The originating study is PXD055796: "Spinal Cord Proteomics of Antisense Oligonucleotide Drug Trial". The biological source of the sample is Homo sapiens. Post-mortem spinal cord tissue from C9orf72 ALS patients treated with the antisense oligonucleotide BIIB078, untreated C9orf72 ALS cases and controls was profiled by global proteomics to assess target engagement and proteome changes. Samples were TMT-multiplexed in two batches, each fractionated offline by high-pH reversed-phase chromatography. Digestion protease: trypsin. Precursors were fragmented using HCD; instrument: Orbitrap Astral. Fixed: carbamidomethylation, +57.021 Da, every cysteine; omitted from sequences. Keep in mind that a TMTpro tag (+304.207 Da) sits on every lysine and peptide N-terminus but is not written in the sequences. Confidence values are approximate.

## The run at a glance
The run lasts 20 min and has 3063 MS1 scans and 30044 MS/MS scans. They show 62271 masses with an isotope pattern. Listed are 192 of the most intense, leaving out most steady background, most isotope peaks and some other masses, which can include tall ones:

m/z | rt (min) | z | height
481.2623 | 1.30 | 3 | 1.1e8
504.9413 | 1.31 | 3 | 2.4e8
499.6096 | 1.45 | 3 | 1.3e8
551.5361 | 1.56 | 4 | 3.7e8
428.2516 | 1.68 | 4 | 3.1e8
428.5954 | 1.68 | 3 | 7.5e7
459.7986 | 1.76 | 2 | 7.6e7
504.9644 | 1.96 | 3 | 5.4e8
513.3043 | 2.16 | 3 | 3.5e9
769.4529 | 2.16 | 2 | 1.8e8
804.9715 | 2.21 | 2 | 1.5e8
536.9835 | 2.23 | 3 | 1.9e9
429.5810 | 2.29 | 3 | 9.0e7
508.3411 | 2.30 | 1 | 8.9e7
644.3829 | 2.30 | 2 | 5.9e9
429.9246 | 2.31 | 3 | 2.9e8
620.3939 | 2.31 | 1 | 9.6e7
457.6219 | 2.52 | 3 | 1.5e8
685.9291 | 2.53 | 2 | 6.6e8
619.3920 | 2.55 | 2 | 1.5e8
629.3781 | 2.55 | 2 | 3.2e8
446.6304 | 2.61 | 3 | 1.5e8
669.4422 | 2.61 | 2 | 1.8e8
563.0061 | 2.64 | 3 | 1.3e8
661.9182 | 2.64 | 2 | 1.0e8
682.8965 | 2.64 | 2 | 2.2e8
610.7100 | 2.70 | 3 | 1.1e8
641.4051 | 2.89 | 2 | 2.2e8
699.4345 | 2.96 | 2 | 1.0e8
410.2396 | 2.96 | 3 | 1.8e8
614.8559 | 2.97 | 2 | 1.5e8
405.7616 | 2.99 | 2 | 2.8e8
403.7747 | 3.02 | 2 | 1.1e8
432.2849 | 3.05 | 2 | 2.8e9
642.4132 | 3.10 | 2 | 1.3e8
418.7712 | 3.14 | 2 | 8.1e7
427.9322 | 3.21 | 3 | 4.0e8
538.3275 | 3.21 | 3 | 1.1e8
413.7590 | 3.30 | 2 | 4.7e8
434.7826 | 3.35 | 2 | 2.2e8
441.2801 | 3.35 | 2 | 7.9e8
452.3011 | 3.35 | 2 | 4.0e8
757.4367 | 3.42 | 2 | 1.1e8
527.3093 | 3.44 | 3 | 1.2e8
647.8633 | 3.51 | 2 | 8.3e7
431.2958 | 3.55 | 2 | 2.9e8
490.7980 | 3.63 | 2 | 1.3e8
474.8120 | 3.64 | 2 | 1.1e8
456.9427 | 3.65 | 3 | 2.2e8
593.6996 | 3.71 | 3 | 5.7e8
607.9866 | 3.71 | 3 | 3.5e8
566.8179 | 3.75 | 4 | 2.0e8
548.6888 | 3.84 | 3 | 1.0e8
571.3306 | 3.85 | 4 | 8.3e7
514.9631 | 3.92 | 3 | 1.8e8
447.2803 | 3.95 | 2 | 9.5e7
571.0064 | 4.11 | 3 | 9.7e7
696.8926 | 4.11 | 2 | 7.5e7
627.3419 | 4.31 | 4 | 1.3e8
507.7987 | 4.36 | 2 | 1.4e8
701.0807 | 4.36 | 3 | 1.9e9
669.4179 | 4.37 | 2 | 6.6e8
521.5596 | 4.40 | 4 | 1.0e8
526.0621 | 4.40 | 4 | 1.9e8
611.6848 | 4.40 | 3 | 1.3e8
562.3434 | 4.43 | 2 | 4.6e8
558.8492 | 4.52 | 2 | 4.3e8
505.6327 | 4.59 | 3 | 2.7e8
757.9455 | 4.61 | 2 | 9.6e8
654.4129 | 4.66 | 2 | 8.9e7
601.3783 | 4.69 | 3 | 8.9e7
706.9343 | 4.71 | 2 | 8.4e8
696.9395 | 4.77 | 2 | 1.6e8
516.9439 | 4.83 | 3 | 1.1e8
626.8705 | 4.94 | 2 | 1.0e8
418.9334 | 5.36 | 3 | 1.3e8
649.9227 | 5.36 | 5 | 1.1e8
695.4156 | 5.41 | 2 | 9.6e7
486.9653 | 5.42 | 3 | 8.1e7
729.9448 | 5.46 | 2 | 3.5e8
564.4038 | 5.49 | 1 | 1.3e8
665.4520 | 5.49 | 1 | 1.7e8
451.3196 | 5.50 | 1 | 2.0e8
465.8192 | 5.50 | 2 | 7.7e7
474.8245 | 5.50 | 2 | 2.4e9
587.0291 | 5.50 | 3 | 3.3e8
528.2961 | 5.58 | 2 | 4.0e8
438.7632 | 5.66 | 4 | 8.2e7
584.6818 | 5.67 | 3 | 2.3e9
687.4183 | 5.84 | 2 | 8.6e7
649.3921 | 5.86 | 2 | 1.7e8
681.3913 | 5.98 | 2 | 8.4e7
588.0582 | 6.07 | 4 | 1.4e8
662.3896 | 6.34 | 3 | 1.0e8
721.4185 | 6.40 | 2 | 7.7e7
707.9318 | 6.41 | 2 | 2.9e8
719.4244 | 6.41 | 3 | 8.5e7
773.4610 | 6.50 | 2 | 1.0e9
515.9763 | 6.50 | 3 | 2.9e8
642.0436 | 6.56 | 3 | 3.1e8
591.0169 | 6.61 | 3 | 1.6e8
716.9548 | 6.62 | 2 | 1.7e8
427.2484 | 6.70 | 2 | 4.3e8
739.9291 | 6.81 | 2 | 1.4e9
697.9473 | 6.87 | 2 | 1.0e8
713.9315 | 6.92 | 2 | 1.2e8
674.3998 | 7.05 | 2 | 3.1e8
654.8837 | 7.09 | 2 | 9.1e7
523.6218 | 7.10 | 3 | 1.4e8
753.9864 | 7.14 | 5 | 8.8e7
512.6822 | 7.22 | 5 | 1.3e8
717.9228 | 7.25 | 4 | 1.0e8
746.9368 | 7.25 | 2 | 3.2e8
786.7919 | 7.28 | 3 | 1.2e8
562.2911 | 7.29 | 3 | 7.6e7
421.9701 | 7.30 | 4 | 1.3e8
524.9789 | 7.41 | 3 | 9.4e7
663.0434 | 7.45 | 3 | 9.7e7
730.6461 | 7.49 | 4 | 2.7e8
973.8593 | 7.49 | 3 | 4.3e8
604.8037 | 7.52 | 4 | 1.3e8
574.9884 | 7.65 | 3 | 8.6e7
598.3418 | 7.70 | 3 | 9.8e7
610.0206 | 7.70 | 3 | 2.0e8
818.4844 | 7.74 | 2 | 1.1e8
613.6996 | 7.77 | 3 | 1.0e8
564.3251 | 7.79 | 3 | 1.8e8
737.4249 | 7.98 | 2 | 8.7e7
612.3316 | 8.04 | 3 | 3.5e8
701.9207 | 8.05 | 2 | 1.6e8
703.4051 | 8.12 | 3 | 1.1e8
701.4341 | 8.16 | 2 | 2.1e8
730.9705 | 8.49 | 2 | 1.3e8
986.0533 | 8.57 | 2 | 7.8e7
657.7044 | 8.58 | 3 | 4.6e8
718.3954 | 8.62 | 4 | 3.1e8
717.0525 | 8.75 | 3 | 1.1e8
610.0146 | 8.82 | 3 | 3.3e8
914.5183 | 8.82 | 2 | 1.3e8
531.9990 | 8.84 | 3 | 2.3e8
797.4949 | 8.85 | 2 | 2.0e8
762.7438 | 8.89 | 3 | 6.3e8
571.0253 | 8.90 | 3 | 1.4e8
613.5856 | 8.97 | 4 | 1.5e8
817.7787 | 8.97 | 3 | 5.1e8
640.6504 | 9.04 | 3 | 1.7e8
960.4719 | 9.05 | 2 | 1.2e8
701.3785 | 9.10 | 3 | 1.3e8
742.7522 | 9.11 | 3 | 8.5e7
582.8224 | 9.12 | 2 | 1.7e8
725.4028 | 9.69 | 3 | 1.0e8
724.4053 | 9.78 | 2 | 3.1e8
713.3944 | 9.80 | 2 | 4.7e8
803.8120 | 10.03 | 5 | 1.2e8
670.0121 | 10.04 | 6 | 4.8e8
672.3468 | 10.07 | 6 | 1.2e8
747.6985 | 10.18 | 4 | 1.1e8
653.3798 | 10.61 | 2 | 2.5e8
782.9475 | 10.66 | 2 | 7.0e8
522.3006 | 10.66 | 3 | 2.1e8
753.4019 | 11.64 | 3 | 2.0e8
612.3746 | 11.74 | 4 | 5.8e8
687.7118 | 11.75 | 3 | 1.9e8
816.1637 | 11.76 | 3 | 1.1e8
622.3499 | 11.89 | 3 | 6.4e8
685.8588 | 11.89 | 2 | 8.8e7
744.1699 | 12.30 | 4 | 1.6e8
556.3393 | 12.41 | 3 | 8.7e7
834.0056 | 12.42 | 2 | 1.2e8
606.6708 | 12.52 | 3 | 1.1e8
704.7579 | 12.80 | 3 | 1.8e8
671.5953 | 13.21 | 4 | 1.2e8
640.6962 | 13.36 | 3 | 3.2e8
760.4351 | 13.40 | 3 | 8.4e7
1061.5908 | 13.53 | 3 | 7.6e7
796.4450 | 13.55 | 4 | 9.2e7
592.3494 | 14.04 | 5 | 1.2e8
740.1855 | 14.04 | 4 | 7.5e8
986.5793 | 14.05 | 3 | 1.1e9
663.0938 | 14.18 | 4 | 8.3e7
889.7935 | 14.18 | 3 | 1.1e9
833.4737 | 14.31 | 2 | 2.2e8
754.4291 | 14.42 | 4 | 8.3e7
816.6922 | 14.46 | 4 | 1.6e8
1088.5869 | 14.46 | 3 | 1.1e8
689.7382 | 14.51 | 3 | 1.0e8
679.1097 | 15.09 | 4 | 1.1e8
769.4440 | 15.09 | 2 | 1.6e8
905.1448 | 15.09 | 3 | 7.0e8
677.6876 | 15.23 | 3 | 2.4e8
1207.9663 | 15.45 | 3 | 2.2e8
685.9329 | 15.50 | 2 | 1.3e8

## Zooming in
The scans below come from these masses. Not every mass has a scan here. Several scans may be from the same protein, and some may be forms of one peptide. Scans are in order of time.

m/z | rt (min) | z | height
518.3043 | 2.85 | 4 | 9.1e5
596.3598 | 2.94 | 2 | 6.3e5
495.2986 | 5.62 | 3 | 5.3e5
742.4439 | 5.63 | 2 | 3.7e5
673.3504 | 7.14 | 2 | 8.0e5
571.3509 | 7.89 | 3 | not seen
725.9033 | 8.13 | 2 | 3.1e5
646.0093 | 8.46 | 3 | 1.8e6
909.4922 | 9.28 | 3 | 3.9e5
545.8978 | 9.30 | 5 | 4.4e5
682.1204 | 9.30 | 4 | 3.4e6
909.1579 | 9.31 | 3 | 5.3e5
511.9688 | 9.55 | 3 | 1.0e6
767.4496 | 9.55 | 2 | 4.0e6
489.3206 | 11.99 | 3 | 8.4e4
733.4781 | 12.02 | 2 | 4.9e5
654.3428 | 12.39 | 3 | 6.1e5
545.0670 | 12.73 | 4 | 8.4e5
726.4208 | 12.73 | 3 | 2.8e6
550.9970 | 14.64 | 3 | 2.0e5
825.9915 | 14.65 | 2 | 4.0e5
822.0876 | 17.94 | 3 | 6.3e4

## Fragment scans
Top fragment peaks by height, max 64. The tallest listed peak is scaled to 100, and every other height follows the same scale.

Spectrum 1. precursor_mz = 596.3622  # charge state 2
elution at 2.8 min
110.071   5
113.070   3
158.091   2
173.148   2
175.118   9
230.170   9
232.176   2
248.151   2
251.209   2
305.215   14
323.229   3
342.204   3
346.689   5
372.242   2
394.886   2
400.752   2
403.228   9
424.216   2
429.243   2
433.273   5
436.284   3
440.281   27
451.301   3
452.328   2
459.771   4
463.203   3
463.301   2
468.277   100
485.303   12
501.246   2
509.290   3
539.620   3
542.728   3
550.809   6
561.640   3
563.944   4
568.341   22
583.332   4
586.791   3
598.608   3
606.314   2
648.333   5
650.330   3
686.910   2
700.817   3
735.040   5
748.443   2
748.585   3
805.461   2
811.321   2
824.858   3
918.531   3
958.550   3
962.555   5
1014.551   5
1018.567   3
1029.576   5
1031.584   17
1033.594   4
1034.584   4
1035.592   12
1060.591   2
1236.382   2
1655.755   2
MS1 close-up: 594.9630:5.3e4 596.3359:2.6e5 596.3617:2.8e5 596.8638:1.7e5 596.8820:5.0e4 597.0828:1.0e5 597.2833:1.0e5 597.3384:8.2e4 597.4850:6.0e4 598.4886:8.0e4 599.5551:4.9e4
Peak assignments: y1 (175.118); b4 2+ (403.228); b5 (918.531); b5 2+ (459.771); y1-NH3 (158.091); H immonium (110.071); intact tag (305.215)
Candidates, best first:
  SYHLLVR, 0.85
Protein: Prostaglandin F2 receptor negative regulator (PTGFRN, Q9P2B2)

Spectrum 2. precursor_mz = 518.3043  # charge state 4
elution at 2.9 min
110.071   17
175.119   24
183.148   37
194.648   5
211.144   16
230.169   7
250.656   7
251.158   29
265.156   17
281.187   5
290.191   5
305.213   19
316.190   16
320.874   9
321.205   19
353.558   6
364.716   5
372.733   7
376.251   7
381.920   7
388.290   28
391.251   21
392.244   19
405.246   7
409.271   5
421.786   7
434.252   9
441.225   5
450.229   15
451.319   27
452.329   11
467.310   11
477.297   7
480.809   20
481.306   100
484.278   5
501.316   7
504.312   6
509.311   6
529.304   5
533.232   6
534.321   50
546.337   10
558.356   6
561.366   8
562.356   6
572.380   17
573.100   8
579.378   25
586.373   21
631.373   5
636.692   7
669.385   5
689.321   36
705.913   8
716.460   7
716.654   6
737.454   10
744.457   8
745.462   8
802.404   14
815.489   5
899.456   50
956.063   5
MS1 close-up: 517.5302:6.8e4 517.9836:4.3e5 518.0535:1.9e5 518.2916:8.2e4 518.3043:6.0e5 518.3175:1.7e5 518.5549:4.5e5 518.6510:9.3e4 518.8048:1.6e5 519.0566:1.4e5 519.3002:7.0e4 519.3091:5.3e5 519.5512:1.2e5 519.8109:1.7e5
Peak assignments: y1 (175.119); y4 (533.232); y6 (689.321); y7 (802.404); y8 (899.456); y8 2+ (450.229); b1 (392.244); b2 (529.304); b2 2+ (265.156); b3 2+ (481.306); b3 3+ (321.205); b4 3+ (353.558); b5 2+ (586.373); b5 3+ (391.251); y8-H2O 2+ (441.225); a2 (501.316); internal PL-CO (183.148); internal PL (211.144); H immonium (110.071); intact tag (305.213)
Candidates, best first:
  SHKPLPLGVENDR, 0.99
Protein: Nitric oxide synthase 1 (NOS1, P29475)

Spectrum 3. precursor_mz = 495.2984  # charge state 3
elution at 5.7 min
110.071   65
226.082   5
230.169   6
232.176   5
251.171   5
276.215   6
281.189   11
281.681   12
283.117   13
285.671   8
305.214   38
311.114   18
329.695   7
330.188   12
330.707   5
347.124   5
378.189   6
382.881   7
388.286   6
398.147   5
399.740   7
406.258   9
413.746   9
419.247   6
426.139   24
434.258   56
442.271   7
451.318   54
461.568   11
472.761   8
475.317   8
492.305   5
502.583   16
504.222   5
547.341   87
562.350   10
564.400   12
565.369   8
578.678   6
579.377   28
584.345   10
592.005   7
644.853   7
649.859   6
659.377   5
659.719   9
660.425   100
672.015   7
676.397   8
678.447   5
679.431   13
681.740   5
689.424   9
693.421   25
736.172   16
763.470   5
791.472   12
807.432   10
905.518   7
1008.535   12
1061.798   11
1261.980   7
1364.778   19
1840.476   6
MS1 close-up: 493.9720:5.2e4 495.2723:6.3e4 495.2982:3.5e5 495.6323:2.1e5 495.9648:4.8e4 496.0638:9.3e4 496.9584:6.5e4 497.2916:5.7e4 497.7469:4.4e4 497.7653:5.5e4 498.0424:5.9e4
Peak assignments: y1 (451.318); y2 (579.377); y3 (693.421); b1 (434.258); b2 (547.341); b3 (660.425); b4 (791.472); b5 (905.518); y2-NH3 (562.350); y2-NH3 2+ (281.681); y3-NH3 (676.397); y4-NH3 (807.432); a1 (406.258); a4 (763.470); intact tag (305.214)
Candidates, best first:
  ELLMNQK, 0.99
Protein: Protein FAM107B (FAM107B, Q9H098)

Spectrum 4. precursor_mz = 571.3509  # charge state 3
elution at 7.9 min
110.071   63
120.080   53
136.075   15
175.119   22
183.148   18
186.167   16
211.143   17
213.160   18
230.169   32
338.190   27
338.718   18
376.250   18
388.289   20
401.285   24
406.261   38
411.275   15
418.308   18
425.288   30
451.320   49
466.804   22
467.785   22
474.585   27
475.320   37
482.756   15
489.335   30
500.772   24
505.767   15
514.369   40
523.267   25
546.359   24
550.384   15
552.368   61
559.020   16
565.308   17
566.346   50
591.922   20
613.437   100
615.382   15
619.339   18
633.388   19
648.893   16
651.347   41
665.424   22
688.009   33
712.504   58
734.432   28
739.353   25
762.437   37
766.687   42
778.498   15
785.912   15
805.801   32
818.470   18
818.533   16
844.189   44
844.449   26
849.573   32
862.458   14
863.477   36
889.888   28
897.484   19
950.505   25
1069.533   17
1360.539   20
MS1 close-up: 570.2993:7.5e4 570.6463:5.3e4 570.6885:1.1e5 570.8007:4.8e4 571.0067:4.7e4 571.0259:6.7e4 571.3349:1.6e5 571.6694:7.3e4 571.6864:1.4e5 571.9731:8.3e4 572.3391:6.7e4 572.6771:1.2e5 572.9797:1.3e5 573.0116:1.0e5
Peak assignments: y1 (175.119); y3 (401.285); y4 (514.369); y5 (613.437); y6 (712.504); y7 (849.573); y7 2+ (425.288); b2 (475.320); b3 (546.359); b4 (633.388); b5 (762.437); b6 (863.477); b7 2+ (500.772); y8-H2O 2+ (466.804); b4-H2O (615.382); a5 (734.432); H immonium (110.071)
Candidates, best first:
  GIASETHVVLILR, 0.99
Protein: Nitric oxide synthase 1 (NOS1, P29475)

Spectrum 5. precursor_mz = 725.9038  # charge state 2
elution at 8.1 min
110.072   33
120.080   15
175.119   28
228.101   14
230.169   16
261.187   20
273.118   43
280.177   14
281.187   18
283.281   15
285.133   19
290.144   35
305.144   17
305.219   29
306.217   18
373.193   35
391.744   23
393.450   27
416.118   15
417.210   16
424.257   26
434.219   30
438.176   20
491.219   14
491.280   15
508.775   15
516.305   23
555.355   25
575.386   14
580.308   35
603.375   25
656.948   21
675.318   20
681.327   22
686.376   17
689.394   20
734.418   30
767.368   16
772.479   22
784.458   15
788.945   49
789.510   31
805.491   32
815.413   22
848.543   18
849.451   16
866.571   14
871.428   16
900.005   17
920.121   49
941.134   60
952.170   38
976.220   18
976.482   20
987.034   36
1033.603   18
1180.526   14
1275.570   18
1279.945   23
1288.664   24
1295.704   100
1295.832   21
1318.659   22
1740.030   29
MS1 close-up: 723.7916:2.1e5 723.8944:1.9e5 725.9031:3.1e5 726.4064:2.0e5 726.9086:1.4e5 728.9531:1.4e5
Peak assignments: y1 (175.119); y2 (290.144); y4 (491.219); y8 (976.482); b3 (603.375); b4 (734.418); y2-NH3 (273.118); a3 (575.386)
Candidates, best first:
  GLQMILNSDR, 0.90
Protein: T-cell activation inhibitor, mitochondrial (TCAIM, Q8N3R3)

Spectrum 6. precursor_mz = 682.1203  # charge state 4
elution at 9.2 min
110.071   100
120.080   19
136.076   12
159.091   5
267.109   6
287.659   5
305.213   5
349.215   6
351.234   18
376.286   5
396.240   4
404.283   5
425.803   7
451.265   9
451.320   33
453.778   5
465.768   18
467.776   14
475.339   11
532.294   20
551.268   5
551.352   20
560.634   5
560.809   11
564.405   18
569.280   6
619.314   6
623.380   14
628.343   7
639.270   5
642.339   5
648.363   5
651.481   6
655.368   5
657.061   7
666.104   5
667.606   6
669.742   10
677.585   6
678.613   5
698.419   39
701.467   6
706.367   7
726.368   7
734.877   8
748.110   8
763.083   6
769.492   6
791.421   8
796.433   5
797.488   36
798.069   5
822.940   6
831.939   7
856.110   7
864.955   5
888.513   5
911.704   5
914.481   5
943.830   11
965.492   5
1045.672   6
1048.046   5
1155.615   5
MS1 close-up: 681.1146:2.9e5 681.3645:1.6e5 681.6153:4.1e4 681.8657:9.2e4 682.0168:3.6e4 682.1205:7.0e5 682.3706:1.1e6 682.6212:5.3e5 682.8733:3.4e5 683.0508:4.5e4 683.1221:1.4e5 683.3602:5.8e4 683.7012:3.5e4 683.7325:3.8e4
Peak assignments: y1 (451.320); y2 (564.405); y3 (701.467); y3 2+ (351.234); y6 2+ (465.768); y13 2+ (831.939); b1 (404.283); b2 (551.352); b3 (698.419); b4 (797.488); b5 2+ (467.776); b6 2+ (532.294); b7 2+ (560.809); b8 2+ (642.339); b9 2+ (706.367); b10 2+ (734.877); b11 2+ (791.421); y13-H2O 2+ (822.940); b10-NH3 2+ (726.368); a1 (376.286); a4 (769.492); internal HE (267.109); H immonium (110.071); F immonium (120.080); Y immonium (136.076); intact tag (305.213)
Candidates, best first:
  VFFVHEGYQGLVDGGDHIK, 0.99
Protein: ATP-dependent 6-phosphofructokinase, muscle type (PFKM, P08237)

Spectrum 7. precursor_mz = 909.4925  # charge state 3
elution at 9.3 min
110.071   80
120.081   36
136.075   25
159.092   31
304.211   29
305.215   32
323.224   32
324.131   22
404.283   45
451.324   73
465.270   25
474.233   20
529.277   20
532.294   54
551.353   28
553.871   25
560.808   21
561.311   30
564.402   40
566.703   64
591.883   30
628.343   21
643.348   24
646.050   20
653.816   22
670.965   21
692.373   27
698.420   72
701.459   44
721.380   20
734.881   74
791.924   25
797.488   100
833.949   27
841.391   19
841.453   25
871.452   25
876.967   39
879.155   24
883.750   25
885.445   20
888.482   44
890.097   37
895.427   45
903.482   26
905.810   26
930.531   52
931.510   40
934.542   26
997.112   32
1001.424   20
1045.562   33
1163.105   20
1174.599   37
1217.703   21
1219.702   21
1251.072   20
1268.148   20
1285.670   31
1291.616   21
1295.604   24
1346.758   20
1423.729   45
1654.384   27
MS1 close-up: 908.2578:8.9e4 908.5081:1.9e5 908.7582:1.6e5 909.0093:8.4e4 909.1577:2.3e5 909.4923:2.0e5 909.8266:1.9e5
Peak assignments: y1 (451.324); y2 (564.402); y3 (701.459); y6 (930.531); y7 (1045.562); b1 (404.283); b2 (551.353); b3 (698.420); b4 (797.488); b5 (934.542); b6 2+ (532.294); b7 2+ (560.808); b10 2+ (734.881); parent-NH3 3+ (903.482); internal HEG (324.131); H immonium (110.071); F immonium (120.081); Y immonium (136.075); intact tag (305.215); b7 2+ iso1 (561.311)
Candidates, best first:
  VFFVHEGYQGLVDGGDHIK selected as M+1, 0.99
Protein: ATP-dependent 6-phosphofructokinase, muscle type (PFKM, P08237)

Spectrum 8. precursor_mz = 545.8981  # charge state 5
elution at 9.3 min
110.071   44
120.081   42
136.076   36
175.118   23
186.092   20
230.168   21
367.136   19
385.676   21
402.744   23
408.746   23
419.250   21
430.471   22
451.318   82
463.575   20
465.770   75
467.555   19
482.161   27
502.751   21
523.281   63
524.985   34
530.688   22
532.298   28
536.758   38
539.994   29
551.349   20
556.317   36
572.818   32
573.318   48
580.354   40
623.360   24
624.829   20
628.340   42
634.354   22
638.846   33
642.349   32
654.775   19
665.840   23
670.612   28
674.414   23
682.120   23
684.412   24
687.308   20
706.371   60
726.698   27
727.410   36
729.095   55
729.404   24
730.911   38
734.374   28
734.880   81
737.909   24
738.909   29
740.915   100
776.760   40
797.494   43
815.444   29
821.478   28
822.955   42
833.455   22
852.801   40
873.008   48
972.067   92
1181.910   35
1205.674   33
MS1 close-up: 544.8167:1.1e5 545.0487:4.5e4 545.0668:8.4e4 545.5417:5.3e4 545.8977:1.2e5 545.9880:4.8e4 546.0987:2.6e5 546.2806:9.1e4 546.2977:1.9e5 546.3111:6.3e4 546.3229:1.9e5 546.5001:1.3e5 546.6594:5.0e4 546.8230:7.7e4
Same neutral mass as scan 6, at another charge and at about the same time. Shared peaks include that scan's b2, b4, b6 2+, b8 2+, b9 2+, b10 2+, y1 and y6 2+.
Peak assignments: y1 (451.318); y4 2+ (408.746); y6 2+ (465.770); y7 2+ (523.281); y8 2+ (572.818); b2 (551.349); b4 (797.494); b6 2+ (532.298); b8 2+ (642.349); b9 2+ (706.371); b10 2+ (734.880); parent 4+ (682.120); internal GGDH (367.136); H immonium (110.071); F immonium (120.081); Y immonium (136.076)
Candidates, best first:
  VFFVHEGYQGLVDGGDHIK, 0.99
Protein: ATP-dependent 6-phosphofructokinase, muscle type (PFKM, P08237)

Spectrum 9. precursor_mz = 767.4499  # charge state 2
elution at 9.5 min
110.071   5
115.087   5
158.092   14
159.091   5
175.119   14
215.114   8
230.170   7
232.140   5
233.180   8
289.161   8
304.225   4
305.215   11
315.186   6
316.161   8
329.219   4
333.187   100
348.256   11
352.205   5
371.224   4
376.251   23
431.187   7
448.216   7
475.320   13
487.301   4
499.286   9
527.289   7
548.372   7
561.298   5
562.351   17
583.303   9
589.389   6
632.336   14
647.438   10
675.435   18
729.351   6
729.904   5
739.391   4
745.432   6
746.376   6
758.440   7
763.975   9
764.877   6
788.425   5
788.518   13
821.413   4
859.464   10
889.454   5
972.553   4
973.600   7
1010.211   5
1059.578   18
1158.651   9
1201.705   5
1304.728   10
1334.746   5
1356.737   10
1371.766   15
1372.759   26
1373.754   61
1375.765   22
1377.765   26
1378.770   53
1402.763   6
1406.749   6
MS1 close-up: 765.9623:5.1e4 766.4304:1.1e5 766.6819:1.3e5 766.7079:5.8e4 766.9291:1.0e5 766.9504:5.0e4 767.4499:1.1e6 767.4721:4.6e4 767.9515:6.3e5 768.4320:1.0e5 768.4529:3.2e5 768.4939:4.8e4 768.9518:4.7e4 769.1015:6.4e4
Peak assignments: y1 (175.119); y2 (232.140); y3 (333.187); y4 (448.216); y5 (561.298); y6 (632.336); y7 (746.376); y8 (859.464); y9 (972.553); y10 (1059.578); y11 (1158.651); b1 (376.251); b2 (475.320); b3 (562.351); b4 (675.435); b5 (788.518); b7 (973.600); b9 (1201.705); y1-NH3 (158.092); y2-NH3 (215.114); y3-NH3 (316.161); y4-NH3 (431.187); y7-NH3 (729.351); a1 (348.256); a4 (647.438); parent-H2O 2+ (758.440); intact tag (305.215)
Candidates, best first:
  AVSLINAIDTGR, 0.99
Protein: COMM domain-containing protein 10 (COMMD10, Q9Y6G5)

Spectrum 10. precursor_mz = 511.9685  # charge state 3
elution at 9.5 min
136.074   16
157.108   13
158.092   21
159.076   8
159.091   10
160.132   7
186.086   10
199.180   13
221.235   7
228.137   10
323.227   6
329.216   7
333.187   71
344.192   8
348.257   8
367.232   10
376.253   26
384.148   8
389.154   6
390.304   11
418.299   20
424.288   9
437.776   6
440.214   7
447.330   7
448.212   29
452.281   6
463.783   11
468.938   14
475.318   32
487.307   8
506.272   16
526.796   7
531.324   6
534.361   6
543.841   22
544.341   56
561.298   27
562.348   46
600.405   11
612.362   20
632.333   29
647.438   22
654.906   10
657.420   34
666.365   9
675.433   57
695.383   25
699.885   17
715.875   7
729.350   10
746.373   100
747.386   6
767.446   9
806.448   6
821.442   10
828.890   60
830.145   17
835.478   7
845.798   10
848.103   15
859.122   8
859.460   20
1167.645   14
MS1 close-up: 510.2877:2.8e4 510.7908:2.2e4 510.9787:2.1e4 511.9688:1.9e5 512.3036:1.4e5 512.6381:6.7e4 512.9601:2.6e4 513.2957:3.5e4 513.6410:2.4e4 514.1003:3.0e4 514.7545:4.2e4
The same neutral mass as scan 9, in a different charge state and at about the same time. The peaks in common include that scan's b3, b4, y3, y4, y5, y6, y7 and y8.
Peak assignments: y3 (333.187); y4 (448.212); y5 (561.298); y6 (632.333); y7 (746.373); y8 (859.460); b1 (376.253); b2 (475.318); b3 (562.348); b4 (675.433); y1-H2O (157.108); y1-NH3 (158.092); y7-NH3 (729.350); b3-H2O (544.341); b4-H2O (657.420); a1 (348.257); a3 (534.361); a4 (647.438); parent 2+ (767.446); internal TG (159.076); internal NA (186.086)
Candidates, best first:
  AVSLINAIDTGR, 0.99
Protein: COMM domain-containing protein 10 (COMMD10, Q9Y6G5)

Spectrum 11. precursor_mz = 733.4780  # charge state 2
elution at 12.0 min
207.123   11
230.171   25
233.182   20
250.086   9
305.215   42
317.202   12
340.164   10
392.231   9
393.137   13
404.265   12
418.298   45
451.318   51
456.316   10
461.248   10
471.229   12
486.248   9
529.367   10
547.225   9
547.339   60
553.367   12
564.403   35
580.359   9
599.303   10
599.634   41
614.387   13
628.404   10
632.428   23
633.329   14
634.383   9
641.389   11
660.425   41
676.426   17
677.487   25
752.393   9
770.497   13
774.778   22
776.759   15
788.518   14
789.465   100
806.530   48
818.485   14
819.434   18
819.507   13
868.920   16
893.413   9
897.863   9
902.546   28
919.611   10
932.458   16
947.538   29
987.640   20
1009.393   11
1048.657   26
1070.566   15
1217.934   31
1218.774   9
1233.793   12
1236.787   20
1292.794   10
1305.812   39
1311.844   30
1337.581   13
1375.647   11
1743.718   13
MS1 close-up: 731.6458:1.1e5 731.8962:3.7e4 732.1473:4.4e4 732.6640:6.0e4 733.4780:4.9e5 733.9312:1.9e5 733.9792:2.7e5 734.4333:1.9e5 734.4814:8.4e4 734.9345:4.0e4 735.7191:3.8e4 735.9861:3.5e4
Peak assignments: y1 (451.318); y2 (564.403); y3 (677.487); y4 (806.530); y5 (919.611); y6 (1048.657); b1 (418.298); b2 (547.339); b3 (660.425); b4 (789.465); b5 (902.546); y4-H2O (788.518); a3 (632.428); intact tag (305.215)
Candidates, best first:
  LEIELLK, 0.99
Protein: Protein FAM107B (FAM107B, Q9H098) (or a close relative)

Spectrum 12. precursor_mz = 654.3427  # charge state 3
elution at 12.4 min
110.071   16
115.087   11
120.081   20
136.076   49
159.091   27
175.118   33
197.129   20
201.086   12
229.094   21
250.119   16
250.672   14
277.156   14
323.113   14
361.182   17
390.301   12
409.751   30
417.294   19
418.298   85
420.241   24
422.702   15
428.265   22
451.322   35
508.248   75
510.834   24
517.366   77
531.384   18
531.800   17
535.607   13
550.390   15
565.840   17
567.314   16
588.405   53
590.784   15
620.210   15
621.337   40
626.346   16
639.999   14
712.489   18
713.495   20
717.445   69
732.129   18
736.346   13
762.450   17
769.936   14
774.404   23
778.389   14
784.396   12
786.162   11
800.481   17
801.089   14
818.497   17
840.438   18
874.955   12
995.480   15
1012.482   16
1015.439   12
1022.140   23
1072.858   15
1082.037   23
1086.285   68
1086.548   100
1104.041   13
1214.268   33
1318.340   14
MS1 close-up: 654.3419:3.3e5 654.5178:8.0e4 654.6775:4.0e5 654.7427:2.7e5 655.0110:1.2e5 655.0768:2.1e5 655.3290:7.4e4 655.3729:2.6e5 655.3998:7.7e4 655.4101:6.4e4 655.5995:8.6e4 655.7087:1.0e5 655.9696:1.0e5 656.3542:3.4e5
Peak assignments: y1 (175.118); y3 (361.182); y4 (508.248); y5 (621.337); y6 (784.396); y8 (1012.482); b1 (418.298); b2 (517.366); b3 (588.405); b4 (717.445); b5 (818.497); b5-H2O (800.481); a1 (390.301); F immonium (120.081); Y immonium (136.076)
Candidates, best first:
  IVAETMNNYLFGER, 0.99
Protein: MKI67 FHA domain-interacting nucleolar phosphoprotein (NIFK, Q9BYG3)

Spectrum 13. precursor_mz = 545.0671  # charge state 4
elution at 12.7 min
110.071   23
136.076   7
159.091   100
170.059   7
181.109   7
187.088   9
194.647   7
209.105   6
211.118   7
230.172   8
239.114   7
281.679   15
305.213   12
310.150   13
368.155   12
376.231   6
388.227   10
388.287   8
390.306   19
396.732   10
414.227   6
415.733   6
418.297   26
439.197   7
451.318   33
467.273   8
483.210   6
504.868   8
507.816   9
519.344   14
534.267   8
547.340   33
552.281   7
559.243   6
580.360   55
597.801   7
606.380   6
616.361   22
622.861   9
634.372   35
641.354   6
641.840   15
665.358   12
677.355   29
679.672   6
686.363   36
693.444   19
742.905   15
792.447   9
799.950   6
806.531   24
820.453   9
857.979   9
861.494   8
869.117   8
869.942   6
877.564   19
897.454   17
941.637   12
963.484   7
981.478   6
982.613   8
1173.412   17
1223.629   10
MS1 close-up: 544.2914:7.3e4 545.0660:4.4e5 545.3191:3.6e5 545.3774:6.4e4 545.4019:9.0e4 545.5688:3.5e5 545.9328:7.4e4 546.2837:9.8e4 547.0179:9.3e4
Peak assignments: y1 (451.318); y2 (580.360); y3 (693.444); y4 (806.531); y5 (877.564); y6 2+ (507.816); y8 2+ (622.861); b1 (418.297); b2 (547.340); b3 (634.372); b4 (820.453); b9 2+ (686.363); b10 2+ (742.905); y2-H2O 2+ (281.679); b3-H2O (616.361); b8-H2O 2+ (641.840); b9-H2O 2+ (677.355); a1 (390.306); a2 (519.344); a3 (606.380); internal TH-CO (211.118); internal TH (239.114); internal THA (310.150); internal ETH (368.155); H immonium (110.071); W immonium (159.091); intact tag (305.213)
Candidates, best first:
  IESWLETHALLEK, 0.99
Protein: (E3-independent) E2 ubiquitin-conjugating enzyme (UBE2O, Q9C0C9)

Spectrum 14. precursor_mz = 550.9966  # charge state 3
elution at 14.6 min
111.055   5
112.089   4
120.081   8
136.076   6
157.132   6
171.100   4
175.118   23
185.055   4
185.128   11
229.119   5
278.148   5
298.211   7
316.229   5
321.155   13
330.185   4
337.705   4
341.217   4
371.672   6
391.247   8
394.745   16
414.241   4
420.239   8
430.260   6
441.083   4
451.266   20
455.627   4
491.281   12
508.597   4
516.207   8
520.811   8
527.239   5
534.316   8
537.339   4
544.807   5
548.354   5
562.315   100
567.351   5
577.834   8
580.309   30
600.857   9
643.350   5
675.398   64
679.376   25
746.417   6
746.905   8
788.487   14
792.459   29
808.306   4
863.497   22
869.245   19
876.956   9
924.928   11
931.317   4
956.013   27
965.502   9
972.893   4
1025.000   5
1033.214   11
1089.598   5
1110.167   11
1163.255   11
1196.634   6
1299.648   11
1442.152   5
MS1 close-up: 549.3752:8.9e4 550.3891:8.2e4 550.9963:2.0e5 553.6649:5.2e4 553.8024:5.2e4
Peak assignments: y1 (175.118); y3 (451.266); y4 (580.309); y5 (679.376); y6 (792.459); y7 (863.497); b1 (420.239); b2 (491.281); b3 (562.315); b4 (675.398); b5 (788.487); y2-NH3 (321.155); a3 (534.316); internal AI-CO (157.132); internal AI (185.128); internal VE (229.119); internal AIL (298.211); Y immonium (136.076)
Candidates, best first:
  DAAILAIVEIYR, 0.99
Protein: Isoform 3 of CLIP-associating protein 2 (CLASP2, O75122-3)

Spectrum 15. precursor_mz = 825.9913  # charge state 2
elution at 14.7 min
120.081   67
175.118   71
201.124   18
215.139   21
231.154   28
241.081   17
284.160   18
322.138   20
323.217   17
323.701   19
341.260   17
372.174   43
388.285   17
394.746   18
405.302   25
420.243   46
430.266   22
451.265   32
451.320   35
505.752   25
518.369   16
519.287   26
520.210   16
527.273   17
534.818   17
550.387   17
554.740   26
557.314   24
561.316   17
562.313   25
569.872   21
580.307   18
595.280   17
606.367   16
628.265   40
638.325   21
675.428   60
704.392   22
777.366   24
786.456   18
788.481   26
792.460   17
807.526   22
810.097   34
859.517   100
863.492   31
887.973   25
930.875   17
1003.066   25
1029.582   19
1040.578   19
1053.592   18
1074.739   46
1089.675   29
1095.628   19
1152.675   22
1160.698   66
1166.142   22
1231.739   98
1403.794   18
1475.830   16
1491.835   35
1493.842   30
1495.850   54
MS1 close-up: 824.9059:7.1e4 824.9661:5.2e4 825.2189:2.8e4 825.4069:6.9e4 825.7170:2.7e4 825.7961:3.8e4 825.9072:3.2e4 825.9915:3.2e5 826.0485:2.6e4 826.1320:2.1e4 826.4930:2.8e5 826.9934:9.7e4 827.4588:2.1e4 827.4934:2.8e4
Same neutral mass as scan 14, in a different charge state and at about the same time. The peaks in common include that scan's b1, b3, b5, y1, y3, y4, y6 and y7.
Peak assignments: y1 (175.118); y3 (451.265); y4 (580.307); y6 (792.460); y7 (863.492); y9 (1089.675); y10 (1160.698); y11 (1231.739); b1 (420.243); b3 (562.313); b5 (788.481); b6 (859.517)
Candidates, best first:
  DAAILAIVEIYR, 0.99
Protein: Isoform 3 of CLIP-associating protein 2 (CLASP2, O75122-3)

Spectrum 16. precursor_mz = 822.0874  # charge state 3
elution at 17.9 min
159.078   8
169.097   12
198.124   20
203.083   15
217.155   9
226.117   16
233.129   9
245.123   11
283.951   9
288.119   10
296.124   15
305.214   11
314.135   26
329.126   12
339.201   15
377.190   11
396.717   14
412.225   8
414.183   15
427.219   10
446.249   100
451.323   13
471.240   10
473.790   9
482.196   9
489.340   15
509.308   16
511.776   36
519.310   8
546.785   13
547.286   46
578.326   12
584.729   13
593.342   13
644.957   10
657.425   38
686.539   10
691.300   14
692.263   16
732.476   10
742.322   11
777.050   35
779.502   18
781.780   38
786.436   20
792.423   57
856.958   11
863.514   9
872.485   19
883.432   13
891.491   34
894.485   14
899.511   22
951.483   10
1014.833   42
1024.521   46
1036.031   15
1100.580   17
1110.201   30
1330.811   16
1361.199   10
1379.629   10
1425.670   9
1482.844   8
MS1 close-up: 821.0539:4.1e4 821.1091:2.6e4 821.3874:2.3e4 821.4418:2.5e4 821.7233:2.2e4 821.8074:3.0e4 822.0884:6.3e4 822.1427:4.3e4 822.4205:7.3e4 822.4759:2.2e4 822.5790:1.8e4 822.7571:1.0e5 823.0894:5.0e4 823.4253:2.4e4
Peak assignments: y2 (217.155); y3 (377.190); b5 (792.423); b6 (891.491); intact tag (305.214)
Candidates, best first:
  MGVEAVMALLEGTPDTPACVV, 0.60
Protein: ATP-dependent 6-phosphofructokinase, muscle type (PFKM, P08237), if the peptide is right

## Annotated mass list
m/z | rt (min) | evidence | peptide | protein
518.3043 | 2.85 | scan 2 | SHKPLPLGVENDR | NOS1
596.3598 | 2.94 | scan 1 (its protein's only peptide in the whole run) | SYHLLVR | PTGFRN (rests on one peptide)
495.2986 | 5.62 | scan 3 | ELLMNQK | FAM107B
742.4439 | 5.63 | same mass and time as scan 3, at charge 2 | ELLMNQK | FAM107B
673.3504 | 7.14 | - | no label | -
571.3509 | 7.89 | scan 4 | GIASETHVVLILR | NOS1
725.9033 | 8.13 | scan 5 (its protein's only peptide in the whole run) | GLQMILNSDR | TCAIM (rests on one peptide)
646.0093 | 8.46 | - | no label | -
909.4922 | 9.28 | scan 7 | VFFVHEGYQGLVDGGDHIK selected as M+1 | PFKM
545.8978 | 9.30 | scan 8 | VFFVHEGYQGLVDGGDHIK | PFKM
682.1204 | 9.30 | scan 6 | VFFVHEGYQGLVDGGDHIK | PFKM
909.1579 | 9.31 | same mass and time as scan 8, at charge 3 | VFFVHEGYQGLVDGGDHIK | PFKM
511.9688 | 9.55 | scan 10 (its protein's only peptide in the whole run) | AVSLINAIDTGR | COMMD10 (rests on one peptide)
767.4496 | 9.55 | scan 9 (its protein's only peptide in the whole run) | AVSLINAIDTGR | COMMD10 (rests on one peptide)
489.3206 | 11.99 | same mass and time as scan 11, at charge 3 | LEIELLK | FAM107B (or a close relative)
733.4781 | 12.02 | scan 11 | LEIELLK | FAM107B (or a close relative)
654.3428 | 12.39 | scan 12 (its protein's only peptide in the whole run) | IVAETMNNYLFGER | NIFK (rests on one peptide)
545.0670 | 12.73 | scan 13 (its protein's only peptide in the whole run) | IESWLETHALLEK | UBE2O (rests on one peptide)
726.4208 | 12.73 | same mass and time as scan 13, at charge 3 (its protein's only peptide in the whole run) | IESWLETHALLEK | UBE2O (rests on one peptide)
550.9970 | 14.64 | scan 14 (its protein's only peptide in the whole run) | DAAILAIVEIYR | CLASP2 (rests on one peptide)
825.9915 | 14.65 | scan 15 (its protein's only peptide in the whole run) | DAAILAIVEIYR | CLASP2 (rests on one peptide)
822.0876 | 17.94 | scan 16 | MGVEAVMALLEGTPDTPACVV (uncertain) | PFKM, if the peptide is right

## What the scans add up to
- Scans 2 and 4: 2 peptides of Nitric oxide synthase 1 (NOS1, P29475). These scans cover residues 86-98 and 248-260 of its 1434 residues.
- Scans 3 and 11: 2 peptides of Protein FAM107B (FAM107B, Q9H098). These scans cover residues 36-42 and 80-86 of its 131 residues. 1 of the peptides could also come from a close relative.